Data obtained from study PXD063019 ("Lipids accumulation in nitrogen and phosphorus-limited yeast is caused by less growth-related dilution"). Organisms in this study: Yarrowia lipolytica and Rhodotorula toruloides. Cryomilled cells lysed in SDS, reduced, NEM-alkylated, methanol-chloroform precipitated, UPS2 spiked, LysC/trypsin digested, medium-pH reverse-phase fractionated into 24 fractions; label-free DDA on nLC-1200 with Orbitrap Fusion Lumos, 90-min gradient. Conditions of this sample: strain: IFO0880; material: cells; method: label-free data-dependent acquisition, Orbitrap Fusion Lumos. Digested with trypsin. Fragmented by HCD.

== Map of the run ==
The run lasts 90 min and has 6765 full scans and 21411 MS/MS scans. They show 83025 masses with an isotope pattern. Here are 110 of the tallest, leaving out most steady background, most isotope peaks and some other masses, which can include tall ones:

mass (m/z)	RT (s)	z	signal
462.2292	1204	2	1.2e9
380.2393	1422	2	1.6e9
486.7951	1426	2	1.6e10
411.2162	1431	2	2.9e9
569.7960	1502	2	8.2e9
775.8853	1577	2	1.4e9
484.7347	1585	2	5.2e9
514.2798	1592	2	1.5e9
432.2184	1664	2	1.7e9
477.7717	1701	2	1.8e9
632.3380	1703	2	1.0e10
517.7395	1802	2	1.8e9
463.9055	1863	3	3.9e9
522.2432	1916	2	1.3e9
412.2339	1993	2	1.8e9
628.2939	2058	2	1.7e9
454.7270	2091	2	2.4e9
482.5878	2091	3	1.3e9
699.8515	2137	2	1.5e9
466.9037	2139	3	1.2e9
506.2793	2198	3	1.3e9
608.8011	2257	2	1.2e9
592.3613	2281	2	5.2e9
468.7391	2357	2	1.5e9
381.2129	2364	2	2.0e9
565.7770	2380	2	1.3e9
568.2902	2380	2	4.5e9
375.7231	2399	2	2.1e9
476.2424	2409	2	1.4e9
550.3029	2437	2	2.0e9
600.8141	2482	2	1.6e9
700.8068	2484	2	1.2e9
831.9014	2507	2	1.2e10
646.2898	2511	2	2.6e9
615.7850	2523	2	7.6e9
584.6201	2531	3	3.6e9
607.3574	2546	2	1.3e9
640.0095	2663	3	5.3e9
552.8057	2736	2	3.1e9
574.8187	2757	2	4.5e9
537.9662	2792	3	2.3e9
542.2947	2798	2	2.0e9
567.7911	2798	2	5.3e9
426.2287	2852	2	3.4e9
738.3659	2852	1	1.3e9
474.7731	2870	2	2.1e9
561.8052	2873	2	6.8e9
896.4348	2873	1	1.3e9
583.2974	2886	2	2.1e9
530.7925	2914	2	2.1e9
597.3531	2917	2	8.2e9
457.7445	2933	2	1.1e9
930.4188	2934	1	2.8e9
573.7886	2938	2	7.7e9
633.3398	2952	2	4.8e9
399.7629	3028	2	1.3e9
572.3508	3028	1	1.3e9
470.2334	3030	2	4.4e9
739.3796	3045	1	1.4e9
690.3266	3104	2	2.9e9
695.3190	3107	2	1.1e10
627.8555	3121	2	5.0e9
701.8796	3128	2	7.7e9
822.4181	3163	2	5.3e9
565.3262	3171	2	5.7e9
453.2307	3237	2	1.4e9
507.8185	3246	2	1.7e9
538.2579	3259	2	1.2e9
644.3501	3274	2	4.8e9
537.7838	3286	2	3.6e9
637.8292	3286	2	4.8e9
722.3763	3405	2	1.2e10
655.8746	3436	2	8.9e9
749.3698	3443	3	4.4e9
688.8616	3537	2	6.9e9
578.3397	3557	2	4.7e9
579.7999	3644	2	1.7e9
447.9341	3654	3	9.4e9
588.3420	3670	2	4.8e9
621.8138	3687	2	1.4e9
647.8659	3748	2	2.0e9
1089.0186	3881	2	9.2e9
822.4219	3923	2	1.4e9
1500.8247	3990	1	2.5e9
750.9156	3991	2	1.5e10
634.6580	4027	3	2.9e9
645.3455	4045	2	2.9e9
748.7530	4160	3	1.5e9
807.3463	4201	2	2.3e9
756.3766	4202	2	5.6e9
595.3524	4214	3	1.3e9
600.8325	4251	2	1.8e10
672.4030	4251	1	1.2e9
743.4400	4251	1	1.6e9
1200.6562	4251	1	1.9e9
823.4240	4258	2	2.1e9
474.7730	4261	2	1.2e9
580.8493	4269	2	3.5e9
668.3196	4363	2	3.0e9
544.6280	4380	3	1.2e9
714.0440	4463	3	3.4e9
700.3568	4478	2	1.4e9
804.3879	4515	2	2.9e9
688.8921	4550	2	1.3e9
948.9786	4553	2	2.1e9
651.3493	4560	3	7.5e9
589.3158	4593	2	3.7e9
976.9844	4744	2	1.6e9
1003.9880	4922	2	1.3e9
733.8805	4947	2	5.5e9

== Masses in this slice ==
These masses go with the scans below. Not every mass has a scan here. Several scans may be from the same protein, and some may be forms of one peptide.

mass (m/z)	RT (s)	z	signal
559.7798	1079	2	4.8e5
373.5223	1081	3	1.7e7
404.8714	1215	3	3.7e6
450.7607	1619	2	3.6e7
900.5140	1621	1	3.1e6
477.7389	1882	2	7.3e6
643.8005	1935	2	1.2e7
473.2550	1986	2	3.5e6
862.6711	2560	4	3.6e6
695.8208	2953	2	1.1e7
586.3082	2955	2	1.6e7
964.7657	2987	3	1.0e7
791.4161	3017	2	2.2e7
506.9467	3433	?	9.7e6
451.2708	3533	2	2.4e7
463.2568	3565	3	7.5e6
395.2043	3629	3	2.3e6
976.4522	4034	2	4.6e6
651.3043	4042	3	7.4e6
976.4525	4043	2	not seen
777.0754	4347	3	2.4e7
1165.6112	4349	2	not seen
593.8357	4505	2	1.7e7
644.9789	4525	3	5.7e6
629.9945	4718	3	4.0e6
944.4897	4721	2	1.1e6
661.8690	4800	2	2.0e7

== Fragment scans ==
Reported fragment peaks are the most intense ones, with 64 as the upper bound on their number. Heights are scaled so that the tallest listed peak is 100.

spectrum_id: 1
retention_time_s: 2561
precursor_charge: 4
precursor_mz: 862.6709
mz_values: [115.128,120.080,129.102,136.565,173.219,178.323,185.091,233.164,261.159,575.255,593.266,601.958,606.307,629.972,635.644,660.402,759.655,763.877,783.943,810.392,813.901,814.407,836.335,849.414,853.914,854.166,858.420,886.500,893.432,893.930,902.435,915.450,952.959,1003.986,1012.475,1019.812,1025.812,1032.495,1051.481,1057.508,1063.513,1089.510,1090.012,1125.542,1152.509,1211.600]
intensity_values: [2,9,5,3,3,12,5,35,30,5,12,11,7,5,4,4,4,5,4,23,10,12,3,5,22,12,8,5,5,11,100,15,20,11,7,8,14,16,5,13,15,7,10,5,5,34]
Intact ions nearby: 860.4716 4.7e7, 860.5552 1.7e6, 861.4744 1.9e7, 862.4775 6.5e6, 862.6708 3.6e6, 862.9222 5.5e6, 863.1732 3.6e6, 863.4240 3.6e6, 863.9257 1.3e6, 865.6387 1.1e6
Identified fragments:
120.080  F immonium
185.091  int PS
233.164  a2
261.159  b2
593.266  int PSPSSH
601.958  y18^3+
606.307  y12^2+
635.644  y19^3+
660.402  b6
763.877  b15-NH3^2+
810.392  y16^2+
813.901  b16-H2O^2+
814.407  b16-NH3^2+
853.914  y17^2+
858.420  p-NH3^4+
886.500  b8
893.432  y18-H2O^2+
893.930  y18-NH3^2+
902.435  y18^2+
915.450  y9
952.959  y19^2+
1089.510  y22^2+
1090.012  y22^2+ M+1
1211.600  y12
Sequence: IFIGTKPEPSAEDGTTPSPSSHPQAPSSTPSPSR (confidence 0.90)
Source protein: RING-type E3 ubiquitin transferase (AAT19DRAFT_14233, A0A2T0AB23)

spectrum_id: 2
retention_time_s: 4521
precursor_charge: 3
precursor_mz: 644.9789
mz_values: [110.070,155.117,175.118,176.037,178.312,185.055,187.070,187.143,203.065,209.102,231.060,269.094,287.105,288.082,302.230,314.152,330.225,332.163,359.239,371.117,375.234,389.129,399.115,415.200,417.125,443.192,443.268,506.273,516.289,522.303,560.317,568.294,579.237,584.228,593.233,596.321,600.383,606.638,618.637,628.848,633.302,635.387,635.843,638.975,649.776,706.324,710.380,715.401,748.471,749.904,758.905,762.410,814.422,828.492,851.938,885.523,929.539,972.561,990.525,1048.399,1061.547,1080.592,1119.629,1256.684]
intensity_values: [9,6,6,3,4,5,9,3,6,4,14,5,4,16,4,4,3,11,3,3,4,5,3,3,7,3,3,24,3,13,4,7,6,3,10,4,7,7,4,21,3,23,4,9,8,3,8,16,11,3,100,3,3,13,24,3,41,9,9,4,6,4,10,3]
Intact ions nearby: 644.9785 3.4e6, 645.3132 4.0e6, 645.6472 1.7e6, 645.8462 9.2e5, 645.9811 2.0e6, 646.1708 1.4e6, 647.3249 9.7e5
Identified fragments:
110.070  H immonium
175.118  y1
187.070  int GE
203.065  a2
231.060  b2
288.082  b3
375.234  y3
389.129  a4
399.115  b4-H2O
417.125  b4
443.268  y7^2+
522.303  y4
560.317  y9^2+
568.294  y14^3+
584.228  b10-H2O^2+
593.233  b10^2+
606.638  y15^3+
628.848  y10^2+
635.387  y5
638.975  p-H2O^3+
649.776  b11^2+
710.380  y11^2+
748.471  y6
749.904  y12-H2O^2+
758.905  y12^2+
814.422  y13-H2O^2+
851.938  y14^2+
885.523  y7
972.561  y8
1048.399  b9
1119.629  y9
1256.684  y10
Sequence: DDGEPYHFSHLLFLSR (confidence 0.99)
Source protein: BY PROTMAP: gi|472587423|gb|EMS24922.1| protein bcp1 [Rhodosporidium toruloides NP11] gi|647401355|emb|CDR47529.1| RHTO0S14e04918g1_1 [Rhodosporidium toruloides] (FGENESH: predicted gene_2.700, A0A0K3CAV2)

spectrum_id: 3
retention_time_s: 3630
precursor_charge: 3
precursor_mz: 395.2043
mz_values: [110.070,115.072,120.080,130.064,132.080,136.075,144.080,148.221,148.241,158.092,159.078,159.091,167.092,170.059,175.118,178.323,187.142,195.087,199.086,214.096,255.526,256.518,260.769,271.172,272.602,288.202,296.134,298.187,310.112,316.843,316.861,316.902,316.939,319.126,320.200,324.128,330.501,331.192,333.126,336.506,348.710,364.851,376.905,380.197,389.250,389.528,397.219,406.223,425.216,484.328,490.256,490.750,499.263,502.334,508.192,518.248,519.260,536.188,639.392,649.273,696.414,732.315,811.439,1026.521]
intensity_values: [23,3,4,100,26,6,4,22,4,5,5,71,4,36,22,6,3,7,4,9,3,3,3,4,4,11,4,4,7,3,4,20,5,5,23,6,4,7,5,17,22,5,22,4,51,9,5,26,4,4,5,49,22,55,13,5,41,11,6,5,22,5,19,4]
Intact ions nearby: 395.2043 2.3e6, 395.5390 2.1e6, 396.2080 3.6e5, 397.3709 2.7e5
Identified fragments:
110.070  H immonium
158.092  y1-NH3
159.091  W immonium
167.092  int GH-CO
175.118  y1
195.087  int GH
288.202  y2
310.112  int DGH
320.200  y5^2+
348.710  y6^2+
389.250  y3
389.528  p-NH3^3+
397.219  y7-H2O^2+
406.223  y7^2+
484.328  y4-H2O
490.256  y8-H2O^2+
490.750  y8-NH3^2+
499.263  y8^2+
502.334  y4
639.392  y5
696.414  y6
811.439  y7
Sequence: WWDGHLTLR (confidence 0.99)
Source protein: BY PROTMAP: gi|342319421|gb|EGU11370.1| Proteophosphoglycan ppg4 [Rhodotorula glutinis ATCC 204091] (FGENESH: predicted gene_8.465, A0A0K3CGA2)

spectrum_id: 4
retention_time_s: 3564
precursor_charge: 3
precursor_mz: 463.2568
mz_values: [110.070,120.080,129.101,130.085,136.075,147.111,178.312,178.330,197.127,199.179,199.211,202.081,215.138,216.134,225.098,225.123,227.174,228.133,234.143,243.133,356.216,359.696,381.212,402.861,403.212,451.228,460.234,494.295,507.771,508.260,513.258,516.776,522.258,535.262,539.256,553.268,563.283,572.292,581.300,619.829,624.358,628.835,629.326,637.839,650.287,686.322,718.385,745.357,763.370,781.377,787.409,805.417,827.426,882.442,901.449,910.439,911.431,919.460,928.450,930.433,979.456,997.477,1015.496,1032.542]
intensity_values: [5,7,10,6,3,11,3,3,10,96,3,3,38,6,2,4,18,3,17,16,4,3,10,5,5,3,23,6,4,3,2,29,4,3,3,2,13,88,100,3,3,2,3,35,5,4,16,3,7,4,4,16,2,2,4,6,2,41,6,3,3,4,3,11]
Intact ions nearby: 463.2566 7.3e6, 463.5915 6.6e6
Identified fragments:
110.070  H immonium
120.080  F immonium
129.101  y1-H2O
130.085  y1-NH3
147.111  y1
199.179  a2
202.081  int NS
215.138  int IE-CO
216.134  y2-H2O
225.098  int SH
225.123  int IE-H2O
227.174  b2
228.133  int IN
234.143  y2
243.133  int IE
356.216  b3
359.696  y6^2+
381.212  y3
403.212  y7^2+
451.228  y8-H2O^2+
460.234  y8^2+
494.295  y4
507.771  y9-H2O^2+
508.260  y9-NH3^2+
516.776  y9^2+
572.292  y10-H2O^2+
581.300  y10^2+
628.835  y11-H2O^2+
629.326  y11-NH3^2+
637.839  y11^2+
718.385  y6
787.409  y7-H2O
805.417  y7
901.449  y8-H2O
919.460  y8
1032.542  y9
Sequence: LIEINSHSLFSK (confidence 0.99)
Source protein: Thyroid receptor-interacting protein 13 (FGENESH: predicted gene_6.277, A0A0K3CCK8)

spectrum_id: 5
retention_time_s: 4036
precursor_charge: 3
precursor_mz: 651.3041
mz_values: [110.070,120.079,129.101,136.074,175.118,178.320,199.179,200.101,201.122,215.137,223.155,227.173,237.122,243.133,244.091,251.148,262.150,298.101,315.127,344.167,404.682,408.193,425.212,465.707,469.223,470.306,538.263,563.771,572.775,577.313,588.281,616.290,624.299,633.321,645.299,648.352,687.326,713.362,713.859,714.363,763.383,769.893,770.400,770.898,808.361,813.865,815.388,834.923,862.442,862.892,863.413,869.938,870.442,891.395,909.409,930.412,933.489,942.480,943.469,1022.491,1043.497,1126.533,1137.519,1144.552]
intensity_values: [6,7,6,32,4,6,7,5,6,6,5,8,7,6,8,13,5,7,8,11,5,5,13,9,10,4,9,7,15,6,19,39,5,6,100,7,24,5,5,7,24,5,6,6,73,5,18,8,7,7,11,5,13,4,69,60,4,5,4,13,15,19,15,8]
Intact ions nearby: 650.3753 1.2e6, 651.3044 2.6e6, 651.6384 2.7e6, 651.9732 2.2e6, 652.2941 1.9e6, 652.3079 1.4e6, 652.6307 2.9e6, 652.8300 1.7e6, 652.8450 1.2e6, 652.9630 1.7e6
Identified fragments:
110.070  H immonium
120.079  F immonium
136.074  Y immonium
175.118  y1
200.101  int AQ
201.122  int LS
215.137  int LT
223.155  a2
244.091  int QD
251.148  b2
262.150  y2
315.127  int AQD
344.167  b6^2+
404.682  y6^2+
408.193  b7^2+
425.212  y3
465.707  b8^2+
469.223  b4
563.771  b10-H2O^2+
572.775  b10^2+
588.281  y4
616.290  b5
645.299  y5
687.326  b6
808.361  y6
815.388  b7
891.395  y7-H2O
909.409  y7
930.412  b8
1022.491  y8
1043.497  b9
1126.533  b10-H2O
1137.519  y9
1144.552  b10
Sequence: HLSMFAQDLTYGYYSR (confidence 0.99)
Source protein: Acetyl-CoA hydrolase (AAT19DRAFT_13797, A0A2T0A9S8)
Likely co-fragmented peptide: KVEELDVEKPEELEAVDAELTSK [z=4] - y5 577.313, y6 648.352, b6 714.363, y7 763.383, y9 933.489, b8 942.480

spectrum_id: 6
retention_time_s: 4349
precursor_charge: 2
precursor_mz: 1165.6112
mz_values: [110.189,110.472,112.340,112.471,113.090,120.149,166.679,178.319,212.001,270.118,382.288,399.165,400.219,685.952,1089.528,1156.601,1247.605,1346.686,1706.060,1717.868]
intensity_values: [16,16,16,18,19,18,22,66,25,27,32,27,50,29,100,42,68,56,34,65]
Identified fragments:
400.219  b4
1089.528  y9
1156.601  p-NH3^2+
1247.605  y11
1346.686  y12
1717.868  y16
Sequence: SLQALVTNGVVSAPLYDSTTHR as its M+1 isotope (confidence 0.60)
Source protein: Putative nuclear protein SNF4 (FGENESH: predicted gene_6.293, A0A0K3CG61), if the peptide is right

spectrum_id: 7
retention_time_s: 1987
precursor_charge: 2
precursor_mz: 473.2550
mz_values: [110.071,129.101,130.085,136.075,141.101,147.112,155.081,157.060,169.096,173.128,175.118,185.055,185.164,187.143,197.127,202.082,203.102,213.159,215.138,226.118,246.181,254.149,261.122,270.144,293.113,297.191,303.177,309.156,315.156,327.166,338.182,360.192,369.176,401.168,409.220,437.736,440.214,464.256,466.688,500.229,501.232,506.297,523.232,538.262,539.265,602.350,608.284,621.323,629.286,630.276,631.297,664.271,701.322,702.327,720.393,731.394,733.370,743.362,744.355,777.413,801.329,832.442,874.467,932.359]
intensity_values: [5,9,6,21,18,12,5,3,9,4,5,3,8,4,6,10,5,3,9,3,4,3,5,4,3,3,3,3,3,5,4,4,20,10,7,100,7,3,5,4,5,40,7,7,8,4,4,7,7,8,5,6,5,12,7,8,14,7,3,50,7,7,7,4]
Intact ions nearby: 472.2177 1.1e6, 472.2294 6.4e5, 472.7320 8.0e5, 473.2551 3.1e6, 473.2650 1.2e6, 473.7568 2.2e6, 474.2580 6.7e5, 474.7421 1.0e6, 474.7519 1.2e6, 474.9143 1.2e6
Identified fragments:
129.101  y1-H2O
130.085  y1-NH3
136.075  Y immonium
141.101  a2
147.112  y1
155.081  int PG
169.096  b2
226.118  b3
246.181  y2
254.149  int PGV
261.122  int PY
360.192  int PYV
369.176  int PGVD
437.736  y8^2+
440.214  b5
506.297  y4
621.323  y5
720.393  y6
777.413  y7
874.467  y8
Sequence: APGVDPYVK (confidence 0.99)
Source protein: BY PROTMAP: gi|647403067|emb|CDR49241.1| RHTO0S24e01596g1_1 [Rhodosporidium toruloides] (FGENESH: predicted gene_9.455, A0A0K3CJY3)

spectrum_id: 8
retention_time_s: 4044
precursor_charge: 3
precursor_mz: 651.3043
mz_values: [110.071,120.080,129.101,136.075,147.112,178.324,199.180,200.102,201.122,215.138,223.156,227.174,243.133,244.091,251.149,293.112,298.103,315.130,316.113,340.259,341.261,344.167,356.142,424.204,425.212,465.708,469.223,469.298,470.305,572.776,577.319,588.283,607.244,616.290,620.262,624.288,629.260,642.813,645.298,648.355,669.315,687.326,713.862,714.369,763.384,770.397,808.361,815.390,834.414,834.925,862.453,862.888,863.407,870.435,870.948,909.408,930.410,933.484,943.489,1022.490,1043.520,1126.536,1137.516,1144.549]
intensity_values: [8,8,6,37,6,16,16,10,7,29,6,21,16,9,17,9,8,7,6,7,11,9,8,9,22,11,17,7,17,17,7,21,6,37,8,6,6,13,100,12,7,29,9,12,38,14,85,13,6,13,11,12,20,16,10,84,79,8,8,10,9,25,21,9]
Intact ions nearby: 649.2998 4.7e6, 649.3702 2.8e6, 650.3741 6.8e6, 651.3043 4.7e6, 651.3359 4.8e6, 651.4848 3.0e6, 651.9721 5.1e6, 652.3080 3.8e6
The same precursor as scan 5 and at about the same time. The peaks in common include scan 5's b10^2+, y3, y4, y5, y6, y7, y8 and y9.
Identified fragments:
110.071  H immonium
120.080  F immonium
136.075  Y immonium
200.102  int AQ
201.122  int LS
215.138  int LT
223.156  a2
244.091  int QD
251.149  b2
315.130  int AQD
344.167  b6^2+
425.212  y3
465.708  b8^2+
469.223  b4
572.776  b10^2+
588.283  y4
616.290  b5
624.288  y10-H2O^2+
645.298  y5
669.315  b6-H2O
687.326  b6
808.361  y6
815.390  b7
909.408  y7
930.410  b8
1022.490  y8
1126.536  b10-H2O
1137.516  y9
1144.549  b10
Sequence: HLSMFAQDLTYGYYSR (confidence 0.99)
Source protein: Acetyl-CoA hydrolase (AAT19DRAFT_13797, A0A2T0A9S8)
Likely co-fragmented peptide: KVEELDVEKPEELEAVDAELTSK [z=4] - y1 147.112, y5 577.319, y6 648.355, b6 714.369, y7 763.384, y8 862.453, y9 933.484

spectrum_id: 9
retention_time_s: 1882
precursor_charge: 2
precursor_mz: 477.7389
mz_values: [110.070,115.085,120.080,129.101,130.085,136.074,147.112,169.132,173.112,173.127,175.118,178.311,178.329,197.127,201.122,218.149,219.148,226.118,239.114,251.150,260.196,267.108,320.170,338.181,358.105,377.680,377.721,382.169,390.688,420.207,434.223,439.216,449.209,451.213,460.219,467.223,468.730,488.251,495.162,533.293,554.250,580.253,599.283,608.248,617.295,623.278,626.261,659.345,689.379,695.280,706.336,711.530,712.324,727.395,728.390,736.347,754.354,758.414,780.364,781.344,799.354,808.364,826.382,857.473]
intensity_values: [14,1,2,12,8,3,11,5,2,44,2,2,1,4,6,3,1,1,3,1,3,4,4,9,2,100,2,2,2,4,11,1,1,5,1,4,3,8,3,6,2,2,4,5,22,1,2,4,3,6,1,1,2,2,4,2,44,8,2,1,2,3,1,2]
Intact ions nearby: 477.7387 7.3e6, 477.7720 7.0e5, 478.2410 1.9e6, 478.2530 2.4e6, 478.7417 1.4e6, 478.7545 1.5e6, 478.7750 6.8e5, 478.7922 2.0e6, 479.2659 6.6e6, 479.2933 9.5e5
Identified fragments:
110.070  H immonium
129.101  y1-H2O
130.085  y1-NH3
147.112  y1
173.127  a2
201.122  b2
239.114  int HE-CO
251.150  int LH
260.196  y2
267.108  int HE
320.170  b3-H2O
338.181  b3
358.105  int EC(nem)
377.680  y5^2+
434.223  y6^2+
449.209  b4-H2O
467.223  b4
468.730  p-H2O^2+
488.251  y3
495.162  int HEC(nem)
599.283  y4-H2O
608.248  int LHEC(nem)
617.295  y4
695.280  b5
736.347  y5-H2O
754.354  y5
780.364  a6
808.364  b6
Sequence: SLHEC(nem)LK (confidence 0.99)
Source protein: Acetyl-CoA hydrolase (AAT19DRAFT_13797, A0A2T0A9S8)

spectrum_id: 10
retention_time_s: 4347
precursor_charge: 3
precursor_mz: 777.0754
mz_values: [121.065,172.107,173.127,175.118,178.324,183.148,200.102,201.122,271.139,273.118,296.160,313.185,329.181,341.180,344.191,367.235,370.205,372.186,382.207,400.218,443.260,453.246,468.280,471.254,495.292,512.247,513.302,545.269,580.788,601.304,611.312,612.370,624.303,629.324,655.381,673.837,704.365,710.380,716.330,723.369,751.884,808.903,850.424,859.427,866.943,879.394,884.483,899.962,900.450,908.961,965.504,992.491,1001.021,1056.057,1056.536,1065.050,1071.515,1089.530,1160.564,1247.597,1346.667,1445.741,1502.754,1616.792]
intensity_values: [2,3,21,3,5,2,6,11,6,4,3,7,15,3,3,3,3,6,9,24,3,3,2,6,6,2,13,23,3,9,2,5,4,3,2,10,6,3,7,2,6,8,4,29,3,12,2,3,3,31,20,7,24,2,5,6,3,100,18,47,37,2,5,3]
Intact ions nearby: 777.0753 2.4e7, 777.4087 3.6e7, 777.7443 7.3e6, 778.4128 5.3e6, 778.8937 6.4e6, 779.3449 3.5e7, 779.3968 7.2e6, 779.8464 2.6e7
Identified fragments:
172.107  int QA-CO
173.127  a2
175.118  y1
200.102  int QA
201.122  b2
271.139  int NGV
273.118  int TNG
313.185  int LQA
329.181  b3
370.205  int NGVV
372.186  int VTNG
382.207  b4-H2O
400.218  b4
495.292  b5-H2O
513.302  b5
545.269  y9^2+
580.788  y10^2+
601.304  y5
612.370  b6
624.303  y11^2+
673.837  y12^2+
716.330  y6
723.369  y13^2+
751.884  y14^2+
808.903  y15^2+
850.424  y16-H2O^2+
859.427  y16^2+
879.394  y7
884.483  b9
899.962  y17-H2O^2+
900.450  y17-NH3^2+
908.961  y17^2+
965.504  y18^2+
1001.021  y19^2+
1056.536  y20-NH3^2+
1065.050  y20^2+
1071.515  y9-H2O
1089.530  y9
1160.564  y10
1247.597  y11
1346.667  y12
1445.741  y13
1502.754  y14
1616.792  y15
Sequence: SLQALVTNGVVSAPLYDSTTHR (confidence 0.99)
Source protein: Putative nuclear protein SNF4 (FGENESH: predicted gene_6.293, A0A0K3CG61)

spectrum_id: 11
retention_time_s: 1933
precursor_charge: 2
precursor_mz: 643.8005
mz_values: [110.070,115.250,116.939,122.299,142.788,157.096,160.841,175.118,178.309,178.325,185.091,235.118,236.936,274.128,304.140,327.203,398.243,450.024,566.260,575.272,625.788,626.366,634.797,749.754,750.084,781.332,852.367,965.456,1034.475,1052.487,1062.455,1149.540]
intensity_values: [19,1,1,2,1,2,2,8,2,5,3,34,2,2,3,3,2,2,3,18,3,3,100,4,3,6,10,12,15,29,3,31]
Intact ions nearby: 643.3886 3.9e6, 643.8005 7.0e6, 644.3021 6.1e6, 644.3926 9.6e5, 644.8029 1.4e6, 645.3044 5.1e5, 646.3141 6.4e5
Identified fragments:
110.070  H immonium
157.096  int PS-CO
175.118  y1
185.091  int PS
235.118  b2
304.140  b3-H2O
566.260  y9-H2O^2+
575.272  y9^2+
634.797  p-H2O^2+
781.332  y5
852.367  y6
965.456  y7
1034.475  y8-H2O
1052.487  y8
1149.540  y9
Sequence: HPSLASQC(nem)YR (confidence 0.99)
Source protein: BY PROTMAP: gi|647403067|emb|CDR49241.1| RHTO0S24e01596g1_1 [Rhodosporidium toruloides] (FGENESH: predicted gene_9.455, A0A0K3CJY3)

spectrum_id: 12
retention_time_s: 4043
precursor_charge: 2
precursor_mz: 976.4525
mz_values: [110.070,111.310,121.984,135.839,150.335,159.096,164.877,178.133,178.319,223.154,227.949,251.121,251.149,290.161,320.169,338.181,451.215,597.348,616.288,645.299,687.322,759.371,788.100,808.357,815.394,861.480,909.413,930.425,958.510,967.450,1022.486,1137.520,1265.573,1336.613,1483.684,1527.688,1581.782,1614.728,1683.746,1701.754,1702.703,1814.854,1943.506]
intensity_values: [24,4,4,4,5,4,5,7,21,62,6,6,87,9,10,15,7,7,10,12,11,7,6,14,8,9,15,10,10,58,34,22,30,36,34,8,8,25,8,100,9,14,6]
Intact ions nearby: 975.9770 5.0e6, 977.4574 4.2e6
Same neutral mass as scan 5, at another charge and at about the same time. Recurring here: that scan's b6, b7, b8, y5, y6, y7, y8 and y9.
Identified fragments:
110.070  H immonium
223.154  a2
251.149  b2
320.169  b3-H2O
338.181  b3
451.215  b4-H2O
616.288  b5
645.299  y5
687.322  b6
808.357  y6
815.394  b7
909.413  y7
930.425  b8
967.450  p-H2O^2+
1022.486  y8
1137.520  y9
1265.573  y10
1336.613  y11
1483.684  y12
1527.688  b13
1614.728  y13
1683.746  y14-H2O
1701.754  y14
1814.854  y15
Sequence: HLSMFAQDLTYGYYSR (confidence 0.99)
Source protein: Acetyl-CoA hydrolase (AAT19DRAFT_13797, A0A2T0A9S8)

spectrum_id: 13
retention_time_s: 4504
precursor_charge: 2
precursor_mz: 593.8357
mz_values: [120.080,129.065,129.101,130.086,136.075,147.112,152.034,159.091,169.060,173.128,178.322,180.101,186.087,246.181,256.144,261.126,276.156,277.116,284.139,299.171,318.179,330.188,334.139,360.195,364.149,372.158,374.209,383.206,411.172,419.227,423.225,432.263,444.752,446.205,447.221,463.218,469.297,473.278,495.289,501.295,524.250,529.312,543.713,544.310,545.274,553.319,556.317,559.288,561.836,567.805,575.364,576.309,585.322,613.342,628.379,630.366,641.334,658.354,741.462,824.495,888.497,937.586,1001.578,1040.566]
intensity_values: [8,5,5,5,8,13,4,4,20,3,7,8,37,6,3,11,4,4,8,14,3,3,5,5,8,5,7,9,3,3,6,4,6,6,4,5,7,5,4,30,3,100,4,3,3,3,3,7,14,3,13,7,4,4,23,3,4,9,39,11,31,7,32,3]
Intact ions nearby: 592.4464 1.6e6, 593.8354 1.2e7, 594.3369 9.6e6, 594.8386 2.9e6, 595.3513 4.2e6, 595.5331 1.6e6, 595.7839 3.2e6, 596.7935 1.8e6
Identified fragments:
129.101  y1-H2O
130.086  y1-NH3
147.112  y1
159.091  W immonium
169.060  b2-NH3
186.087  b2
246.181  y2
256.144  int PW-CO
261.126  int LM(ox)
284.139  int PW
299.171  b3
360.195  int M(ox)LV
374.209  int LM(ox)L
383.206  int VPW
432.263  y3
444.752  y7^2+
446.205  b4
469.297  y8-CH4SO^2+
473.278  int LM(ox)LV
495.289  b5-CH4SO
501.295  y8^2+
529.312  y4
559.288  b5
561.836  p-CH4SO^2+
585.322  p-NH3^2+
628.379  y5
630.366  a6
641.334  b6-NH3
658.354  b6
741.462  y6
824.495  y7-CH4SO
888.497  y7
937.586  y8-CH4SO
1001.578  y8
1040.566  b9
Sequence: GQLM(ox)LVPWVK (confidence 0.99)
Source protein: BY PROTMAP: gi|472587423|gb|EMS24922.1| protein bcp1 [Rhodosporidium toruloides NP11] gi|647401355|emb|CDR47529.1| RHTO0S14e04918g1_1 [Rhodosporidium toruloides] (FGENESH: predicted gene_2.700, A0A0K3CAV2)

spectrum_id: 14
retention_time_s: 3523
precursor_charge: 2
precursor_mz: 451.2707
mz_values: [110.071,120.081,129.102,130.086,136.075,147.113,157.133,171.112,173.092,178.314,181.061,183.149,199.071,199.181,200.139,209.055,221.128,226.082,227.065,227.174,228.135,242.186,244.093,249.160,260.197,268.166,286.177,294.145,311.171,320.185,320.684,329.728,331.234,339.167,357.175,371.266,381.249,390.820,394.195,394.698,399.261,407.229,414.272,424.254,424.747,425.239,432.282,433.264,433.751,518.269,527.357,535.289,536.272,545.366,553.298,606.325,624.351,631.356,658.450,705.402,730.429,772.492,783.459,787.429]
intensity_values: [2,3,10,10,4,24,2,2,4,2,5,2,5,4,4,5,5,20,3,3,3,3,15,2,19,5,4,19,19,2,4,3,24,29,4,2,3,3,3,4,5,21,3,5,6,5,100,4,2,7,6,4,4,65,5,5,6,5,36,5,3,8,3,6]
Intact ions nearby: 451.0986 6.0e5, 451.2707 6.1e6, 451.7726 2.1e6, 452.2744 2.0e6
Identified fragments:
129.102  y1-H2O
130.086  y1-NH3
147.113  y1
173.092  int TA
199.181  int LL-CO
200.139  int NL-CO
226.082  b2-H2O
227.065  b2-NH3
227.174  int LL
228.135  int NL
242.186  y2-H2O
244.093  b2
260.197  y2
268.166  int LTA-H2O
286.177  int LTA
329.728  y6^2+
331.234  y3
339.167  b3-H2O
357.175  b3
399.261  int LLTA
414.272  y4-H2O
432.282  y4
527.357  y5-H2O
545.366  y5
553.298  b5-H2O
658.450  y6
772.492  y7
Sequence: ENLLTALK (confidence 0.99)
Source protein: BY PROTMAP: gi|647403067|emb|CDR49241.1| RHTO0S24e01596g1_1 [Rhodosporidium toruloides] (FGENESH: predicted gene_9.455, A0A0K3CJY3)

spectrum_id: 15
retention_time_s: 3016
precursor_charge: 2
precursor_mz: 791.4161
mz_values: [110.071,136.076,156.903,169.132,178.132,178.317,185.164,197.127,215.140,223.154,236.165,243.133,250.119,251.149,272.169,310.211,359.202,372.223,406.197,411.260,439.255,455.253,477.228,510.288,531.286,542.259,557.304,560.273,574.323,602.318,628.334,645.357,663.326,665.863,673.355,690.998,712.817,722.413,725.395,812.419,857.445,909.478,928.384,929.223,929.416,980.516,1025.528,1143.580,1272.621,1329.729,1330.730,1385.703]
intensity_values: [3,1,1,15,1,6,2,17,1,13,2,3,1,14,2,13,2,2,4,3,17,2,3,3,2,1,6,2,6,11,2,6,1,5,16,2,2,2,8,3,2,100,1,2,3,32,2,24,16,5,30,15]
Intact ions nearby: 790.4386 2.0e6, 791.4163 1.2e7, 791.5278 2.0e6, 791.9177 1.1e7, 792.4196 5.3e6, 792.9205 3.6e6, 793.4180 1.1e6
Identified fragments:
136.076  Y immonium
169.132  a2
197.127  b2
215.140  int LE-CO
243.133  int LE
272.169  y2
310.211  b3
359.202  y3
406.197  int LEY
411.260  a4
439.255  b4
557.304  y5
574.323  a5
602.318  b5
628.334  y6
645.357  a6
673.355  b6
725.395  y7
812.419  y8
857.445  b8
909.478  y9
980.516  y10
1025.528  b10
1143.580  y11
1272.621  y12
1385.703  y13
Sequence: PVLEYAPSPAPTSPR (confidence 0.99)
Source protein: Thyroid receptor-interacting protein 13 (FGENESH: predicted gene_6.277, A0A0K3CCK8)

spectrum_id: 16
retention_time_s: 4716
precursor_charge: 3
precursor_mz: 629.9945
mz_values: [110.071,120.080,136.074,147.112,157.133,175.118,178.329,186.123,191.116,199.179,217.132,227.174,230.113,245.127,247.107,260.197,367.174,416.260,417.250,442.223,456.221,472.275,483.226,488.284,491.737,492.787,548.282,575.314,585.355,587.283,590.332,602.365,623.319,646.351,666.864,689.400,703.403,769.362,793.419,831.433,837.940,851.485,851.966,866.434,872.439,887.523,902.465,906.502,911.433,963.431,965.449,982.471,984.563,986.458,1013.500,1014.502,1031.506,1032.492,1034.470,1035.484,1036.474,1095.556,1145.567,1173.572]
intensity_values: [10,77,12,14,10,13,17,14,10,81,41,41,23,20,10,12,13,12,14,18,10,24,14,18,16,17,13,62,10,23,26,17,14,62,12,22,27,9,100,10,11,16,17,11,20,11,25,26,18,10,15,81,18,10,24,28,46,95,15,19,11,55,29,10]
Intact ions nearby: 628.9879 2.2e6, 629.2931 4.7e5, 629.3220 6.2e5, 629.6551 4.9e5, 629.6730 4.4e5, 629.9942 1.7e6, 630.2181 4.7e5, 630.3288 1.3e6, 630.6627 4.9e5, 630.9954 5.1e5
Identified fragments:
110.071  H immonium
120.080  F immonium
175.118  y1
186.123  a2
230.113  int ASA
456.221  b8^2+
483.226  b9-NH3^2+
488.284  y4
491.737  b9^2+
548.282  b10^2+
575.314  y5
646.351  y6
793.419  y7
837.940  y15^2+
906.502  y8
911.433  b8
965.449  b9-NH3
982.471  b9
1095.556  b10
Sequence: NVLEHGNFAIFASALER (confidence 0.99)
Source protein: BY PROTMAP: gi|647403067|emb|CDR49241.1| RHTO0S24e01596g1_1 [Rhodosporidium toruloides] (FGENESH: predicted gene_9.455, A0A0K3CJY3)

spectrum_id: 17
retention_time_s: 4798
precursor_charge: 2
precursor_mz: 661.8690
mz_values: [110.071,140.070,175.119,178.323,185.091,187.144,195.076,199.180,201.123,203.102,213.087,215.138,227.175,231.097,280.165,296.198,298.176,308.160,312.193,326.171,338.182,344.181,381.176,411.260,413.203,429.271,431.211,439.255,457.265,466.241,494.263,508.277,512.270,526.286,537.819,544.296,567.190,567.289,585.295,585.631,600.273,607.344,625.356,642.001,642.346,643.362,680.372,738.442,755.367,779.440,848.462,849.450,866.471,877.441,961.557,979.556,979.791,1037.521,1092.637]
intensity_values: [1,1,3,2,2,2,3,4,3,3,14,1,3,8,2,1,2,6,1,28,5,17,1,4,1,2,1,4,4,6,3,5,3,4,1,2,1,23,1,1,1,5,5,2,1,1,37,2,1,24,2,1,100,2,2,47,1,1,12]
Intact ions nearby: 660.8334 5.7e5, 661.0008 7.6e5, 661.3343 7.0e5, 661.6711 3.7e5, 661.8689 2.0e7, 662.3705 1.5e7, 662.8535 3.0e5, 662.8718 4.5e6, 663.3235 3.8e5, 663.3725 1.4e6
Identified fragments:
175.119  y1
187.144  int TI-CO
199.180  int II-CO
201.123  int IS
203.102  a2
213.087  b2-H2O
215.138  int TI
227.175  int II
231.097  b2
326.171  b3-H2O
338.182  y2
344.181  b3
429.271  a4
439.255  b4-H2O
457.265  b4
466.241  y3
526.286  b5-H2O
537.819  y9-H2O^2+
544.296  b5
567.289  y4
625.356  b6-H2O
643.362  b6
680.372  y5
738.442  b7-H2O
779.440  y6
848.462  y7-H2O
849.450  y7-NH3
866.471  y7
979.556  y8
1092.637  y9
Sequence: ETIISVLTQYR (confidence 0.99)
Source protein: Putative nuclear protein SNF4 (FGENESH: predicted gene_6.293, A0A0K3CG61)

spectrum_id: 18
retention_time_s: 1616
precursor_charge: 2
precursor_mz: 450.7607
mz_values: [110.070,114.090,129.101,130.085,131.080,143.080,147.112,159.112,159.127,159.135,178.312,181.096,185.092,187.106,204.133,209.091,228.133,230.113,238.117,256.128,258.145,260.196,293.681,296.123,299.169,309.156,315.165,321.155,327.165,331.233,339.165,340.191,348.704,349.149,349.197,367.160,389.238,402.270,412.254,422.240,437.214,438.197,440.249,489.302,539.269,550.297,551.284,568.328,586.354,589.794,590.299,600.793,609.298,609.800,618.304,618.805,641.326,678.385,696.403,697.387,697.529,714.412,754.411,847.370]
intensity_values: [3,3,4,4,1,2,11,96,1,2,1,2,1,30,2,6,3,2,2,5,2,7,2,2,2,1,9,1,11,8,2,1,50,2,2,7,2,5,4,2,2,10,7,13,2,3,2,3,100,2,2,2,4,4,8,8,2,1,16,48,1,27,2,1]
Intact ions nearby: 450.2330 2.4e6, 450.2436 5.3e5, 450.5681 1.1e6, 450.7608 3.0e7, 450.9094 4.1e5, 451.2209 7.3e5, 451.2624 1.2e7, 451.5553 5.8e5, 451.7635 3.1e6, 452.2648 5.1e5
Identified fragments:
129.101  y1-H2O
130.085  y1-NH3
143.080  int AA
147.112  y1
159.112  a2
185.092  int PS
187.106  b2
228.133  int VQ
230.113  int SAA
238.117  int PSA-H2O
256.128  int PSA
260.196  y2
293.681  y6^2+
315.165  b3
327.165  int PSAA
331.233  y3
348.704  y7-H2O^2+
349.197  y7-NH3^2+
402.270  y4
440.249  int PSAAL
489.302  y5
586.354  y6
641.326  b7
696.403  y7-H2O
697.387  y7-NH3
714.412  y7
754.411  b8
Sequence: SVQPSAALK (confidence 0.99)
Source protein: Acetyl-CoA hydrolase (AAT19DRAFT_13797, A0A2T0A9S8)

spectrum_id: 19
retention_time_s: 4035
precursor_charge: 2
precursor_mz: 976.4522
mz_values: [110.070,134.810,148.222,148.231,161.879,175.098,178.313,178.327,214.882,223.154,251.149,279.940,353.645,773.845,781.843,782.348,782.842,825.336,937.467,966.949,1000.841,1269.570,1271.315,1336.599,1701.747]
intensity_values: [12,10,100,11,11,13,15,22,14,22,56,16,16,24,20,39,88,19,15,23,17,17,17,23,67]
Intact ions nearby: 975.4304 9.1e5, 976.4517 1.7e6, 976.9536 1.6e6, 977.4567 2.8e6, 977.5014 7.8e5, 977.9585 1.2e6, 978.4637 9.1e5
The same precursor as scan 12 and at about the same time. Shared peaks include that scan's b2, y11 and y14.
Identified fragments:
110.070  H immonium
223.154  a2
251.149  b2
1336.599  y11
1701.747  y14
Sequence: HLSMFAQDLTYGYYSR (confidence 0.60)
Source protein: Acetyl-CoA hydrolase (AAT19DRAFT_13797, A0A2T0A9S8), if the peptide is right

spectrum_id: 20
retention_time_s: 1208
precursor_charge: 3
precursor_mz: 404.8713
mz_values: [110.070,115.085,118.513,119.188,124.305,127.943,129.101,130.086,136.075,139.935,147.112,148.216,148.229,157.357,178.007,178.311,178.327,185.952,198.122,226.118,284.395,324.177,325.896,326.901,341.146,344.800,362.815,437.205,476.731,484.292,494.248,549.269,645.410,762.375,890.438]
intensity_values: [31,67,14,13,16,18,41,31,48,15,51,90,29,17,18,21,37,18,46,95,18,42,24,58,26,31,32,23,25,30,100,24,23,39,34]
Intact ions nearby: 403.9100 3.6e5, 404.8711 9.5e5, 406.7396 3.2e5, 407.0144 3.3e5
Identified fragments:
110.070  H immonium
129.101  y1-H2O
130.086  y1-NH3
136.075  Y immonium
147.112  y1
198.122  a2
226.118  b2
324.177  y5^2+
341.146  int PQD
437.205  y7-NH3^2+
484.292  y4
494.248  y8^2+
549.269  y9-H2O^2+
762.375  y6
890.438  y7
Sequence: PQPQDYHSIK (confidence 0.99)
Source protein: BY PROTMAP: gi|472587423|gb|EMS24922.1| protein bcp1 [Rhodosporidium toruloides NP11] gi|647401355|emb|CDR47529.1| RHTO0S14e04918g1_1 [Rhodosporidium toruloides] (FGENESH: predicted gene_2.700, A0A0K3CAV2)

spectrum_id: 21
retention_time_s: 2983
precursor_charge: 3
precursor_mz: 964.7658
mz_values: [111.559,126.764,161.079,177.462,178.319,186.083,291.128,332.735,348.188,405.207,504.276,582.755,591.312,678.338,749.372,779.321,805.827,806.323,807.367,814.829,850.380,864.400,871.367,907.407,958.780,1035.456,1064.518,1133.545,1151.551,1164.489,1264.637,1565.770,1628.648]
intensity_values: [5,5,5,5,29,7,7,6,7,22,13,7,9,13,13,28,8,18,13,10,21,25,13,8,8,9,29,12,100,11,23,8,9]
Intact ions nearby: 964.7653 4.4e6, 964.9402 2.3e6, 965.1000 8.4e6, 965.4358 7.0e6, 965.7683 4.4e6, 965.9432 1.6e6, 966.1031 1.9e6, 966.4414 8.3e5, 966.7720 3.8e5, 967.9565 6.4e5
Identified fragments:
348.188  y4
405.207  y5
504.276  y6
582.755  b12^2+
591.312  y7
678.338  y8
749.372  y9
779.321  b15^2+
805.827  b16-H2O^2+
806.323  b16-NH3^2+
814.829  b16^2+
850.380  b9
864.400  y10
871.367  b17^2+
907.407  b10
1035.456  b11
1064.518  y12
1133.545  y13-H2O
1151.551  y13
1164.489  b12
1264.637  y14
1628.648  b16
Sequence: GVHNDANAAGQEYDDAISVTDASSVGGGSK (confidence 0.99)
Source protein: Putative nuclear protein SNF4 (FGENESH: predicted gene_6.293, A0A0K3CG61)

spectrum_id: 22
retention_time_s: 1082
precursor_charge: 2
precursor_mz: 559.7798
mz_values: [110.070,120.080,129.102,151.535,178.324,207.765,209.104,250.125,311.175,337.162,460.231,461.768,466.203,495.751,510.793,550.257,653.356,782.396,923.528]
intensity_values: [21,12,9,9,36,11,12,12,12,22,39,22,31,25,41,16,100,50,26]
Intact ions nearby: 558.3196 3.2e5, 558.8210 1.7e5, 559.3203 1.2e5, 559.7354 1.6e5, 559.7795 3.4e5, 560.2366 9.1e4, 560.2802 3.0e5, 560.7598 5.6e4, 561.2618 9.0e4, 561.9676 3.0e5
Identified fragments:
110.070  H immonium
209.104  int AH
337.162  b4
460.231  y7^2+
466.203  b5
495.751  y8^2+
653.356  y5
782.396  y6
Sequence: GAAHEPHMLR (confidence 0.90)
Source protein: Acetyl-CoA hydrolase (AAT19DRAFT_13797, A0A2T0A9S8)

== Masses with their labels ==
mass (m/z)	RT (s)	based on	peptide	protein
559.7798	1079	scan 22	GAAHEPHMLR	Acetyl-CoA hydrolase (A0A2T0A9S8)
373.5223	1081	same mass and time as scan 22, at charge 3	GAAHEPHMLR	Acetyl-CoA hydrolase (A0A2T0A9S8)
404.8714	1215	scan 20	PQPQDYHSIK	BY PROTMAP: gi|472587423|gb|EMS24922.1| protein bcp1 [Rhodosporidium toruloides NP11] gi|647401355|emb|CDR47529.1| RHTO0S14e04918g1_1 [Rhodosporidium toruloides] (A0A0K3CAV2)
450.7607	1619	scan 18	SVQPSAALK	Acetyl-CoA hydrolase (A0A2T0A9S8)
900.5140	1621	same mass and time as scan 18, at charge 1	SVQPSAALK	Acetyl-CoA hydrolase (A0A2T0A9S8)
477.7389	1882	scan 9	SLHEC(nem)LK	Acetyl-CoA hydrolase (A0A2T0A9S8)
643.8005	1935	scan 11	HPSLASQC(nem)YR	BY PROTMAP: gi|647403067|emb|CDR49241.1| RHTO0S24e01596g1_1 [Rhodosporidium toruloides] (A0A0K3CJY3)
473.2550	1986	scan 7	APGVDPYVK	BY PROTMAP: gi|647403067|emb|CDR49241.1| RHTO0S24e01596g1_1 [Rhodosporidium toruloides] (A0A0K3CJY3)
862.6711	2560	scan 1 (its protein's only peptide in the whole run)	IFIGTKPEPSAEDGTTPSPSSHPQAPSSTPSPSR	RING-type E3 ubiquitin transferase (A0A2T0AB23) (rests on one peptide)
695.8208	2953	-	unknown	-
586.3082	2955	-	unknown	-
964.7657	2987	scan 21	GVHNDANAAGQEYDDAISVTDASSVGGGSK	Putative nuclear protein SNF4 (A0A0K3CG61)
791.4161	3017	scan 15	PVLEYAPSPAPTSPR	Thyroid receptor-interacting protein 13 (A0A0K3CCK8)
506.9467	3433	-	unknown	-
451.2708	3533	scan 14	ENLLTALK	BY PROTMAP: gi|647403067|emb|CDR49241.1| RHTO0S24e01596g1_1 [Rhodosporidium toruloides] (A0A0K3CJY3)
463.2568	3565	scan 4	LIEINSHSLFSK	Thyroid receptor-interacting protein 13 (A0A0K3CCK8)
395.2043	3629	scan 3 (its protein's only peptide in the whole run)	WWDGHLTLR	BY PROTMAP: gi|342319421|gb|EGU11370.1| Proteophosphoglycan ppg4 [Rhodotorula glutinis ATCC 204091] (A0A0K3CGA2) (rests on one peptide)
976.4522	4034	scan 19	HLSMFAQDLTYGYYSR (uncertain)	Acetyl-CoA hydrolase (A0A2T0A9S8), if the peptide is right
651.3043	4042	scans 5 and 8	HLSMFAQDLTYGYYSR	Acetyl-CoA hydrolase (A0A2T0A9S8)
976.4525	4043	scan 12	HLSMFAQDLTYGYYSR	Acetyl-CoA hydrolase (A0A2T0A9S8)
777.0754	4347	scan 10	SLQALVTNGVVSAPLYDSTTHR	Putative nuclear protein SNF4 (A0A0K3CG61)
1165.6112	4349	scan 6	SLQALVTNGVVSAPLYDSTTHR as its M+1 isotope (uncertain)	Putative nuclear protein SNF4 (A0A0K3CG61), if the peptide is right
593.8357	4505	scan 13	GQLM(ox)LVPWVK	BY PROTMAP: gi|472587423|gb|EMS24922.1| protein bcp1 [Rhodosporidium toruloides NP11] gi|647401355|emb|CDR47529.1| RHTO0S14e04918g1_1 [Rhodosporidium toruloides] (A0A0K3CAV2)
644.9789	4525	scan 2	DDGEPYHFSHLLFLSR	BY PROTMAP: gi|472587423|gb|EMS24922.1| protein bcp1 [Rhodosporidium toruloides NP11] gi|647401355|emb|CDR47529.1| RHTO0S14e04918g1_1 [Rhodosporidium toruloides] (A0A0K3CAV2)
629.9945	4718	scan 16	NVLEHGNFAIFASALER	BY PROTMAP: gi|647403067|emb|CDR49241.1| RHTO0S24e01596g1_1 [Rhodosporidium toruloides] (A0A0K3CJY3)
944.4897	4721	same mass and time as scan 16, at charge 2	NVLEHGNFAIFASALER	BY PROTMAP: gi|647403067|emb|CDR49241.1| RHTO0S24e01596g1_1 [Rhodosporidium toruloides] (A0A0K3CJY3)
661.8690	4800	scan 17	ETIISVLTQYR	Putative nuclear protein SNF4 (A0A0K3CG61)

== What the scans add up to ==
- Scans 2, 13 and 20: 3 peptides of BY PROTMAP: gi|472587423|gb|EMS24922.1| protein bcp1 [Rhodosporidium toruloides NP11] gi|647401355|emb|CDR47529.1| RHTO0S14e04918g1_1 [Rhodosporidium toruloides] (FGENESH: predicted gene_2.700, A0A0K3CAV2). These scans cover residues 60-69, 208-223 and 317-326 of its 341 residues.
- Scans 4 and 15: 2 peptides of Thyroid receptor-interacting protein 13 (FGENESH: predicted gene_6.277, A0A0K3CCK8). These scans cover residues 2-16 and 319-330 of its 552 residues.
- Scans 5, 8, 9, 12, 18 and 22: 4 peptides of Acetyl-CoA hydrolase (AAT19DRAFT_13797, A0A2T0A9S8). These scans cover residues 9-17, 127-142, 498-504 and 506-515 of its 536 residues. Scan 19 may belong here too.
- Scans 7, 11, 14 and 16: 4 peptides of BY PROTMAP: gi|647403067|emb|CDR49241.1| RHTO0S24e01596g1_1 [Rhodosporidium toruloides] (FGENESH: predicted gene_9.455, A0A0K3CJY3). These scans cover residues 791-799, 1155-1164, 1565-1581 and 1759-1766 of its 2101 residues.
- Scans 10, 17 and 21: 3 peptides of Putative nuclear protein SNF4 (FGENESH: predicted gene_6.293, A0A0K3CG61). These scans cover residues 101-122, 211-221 and 521-550 of its 590 residues. Scan 6 may belong here too.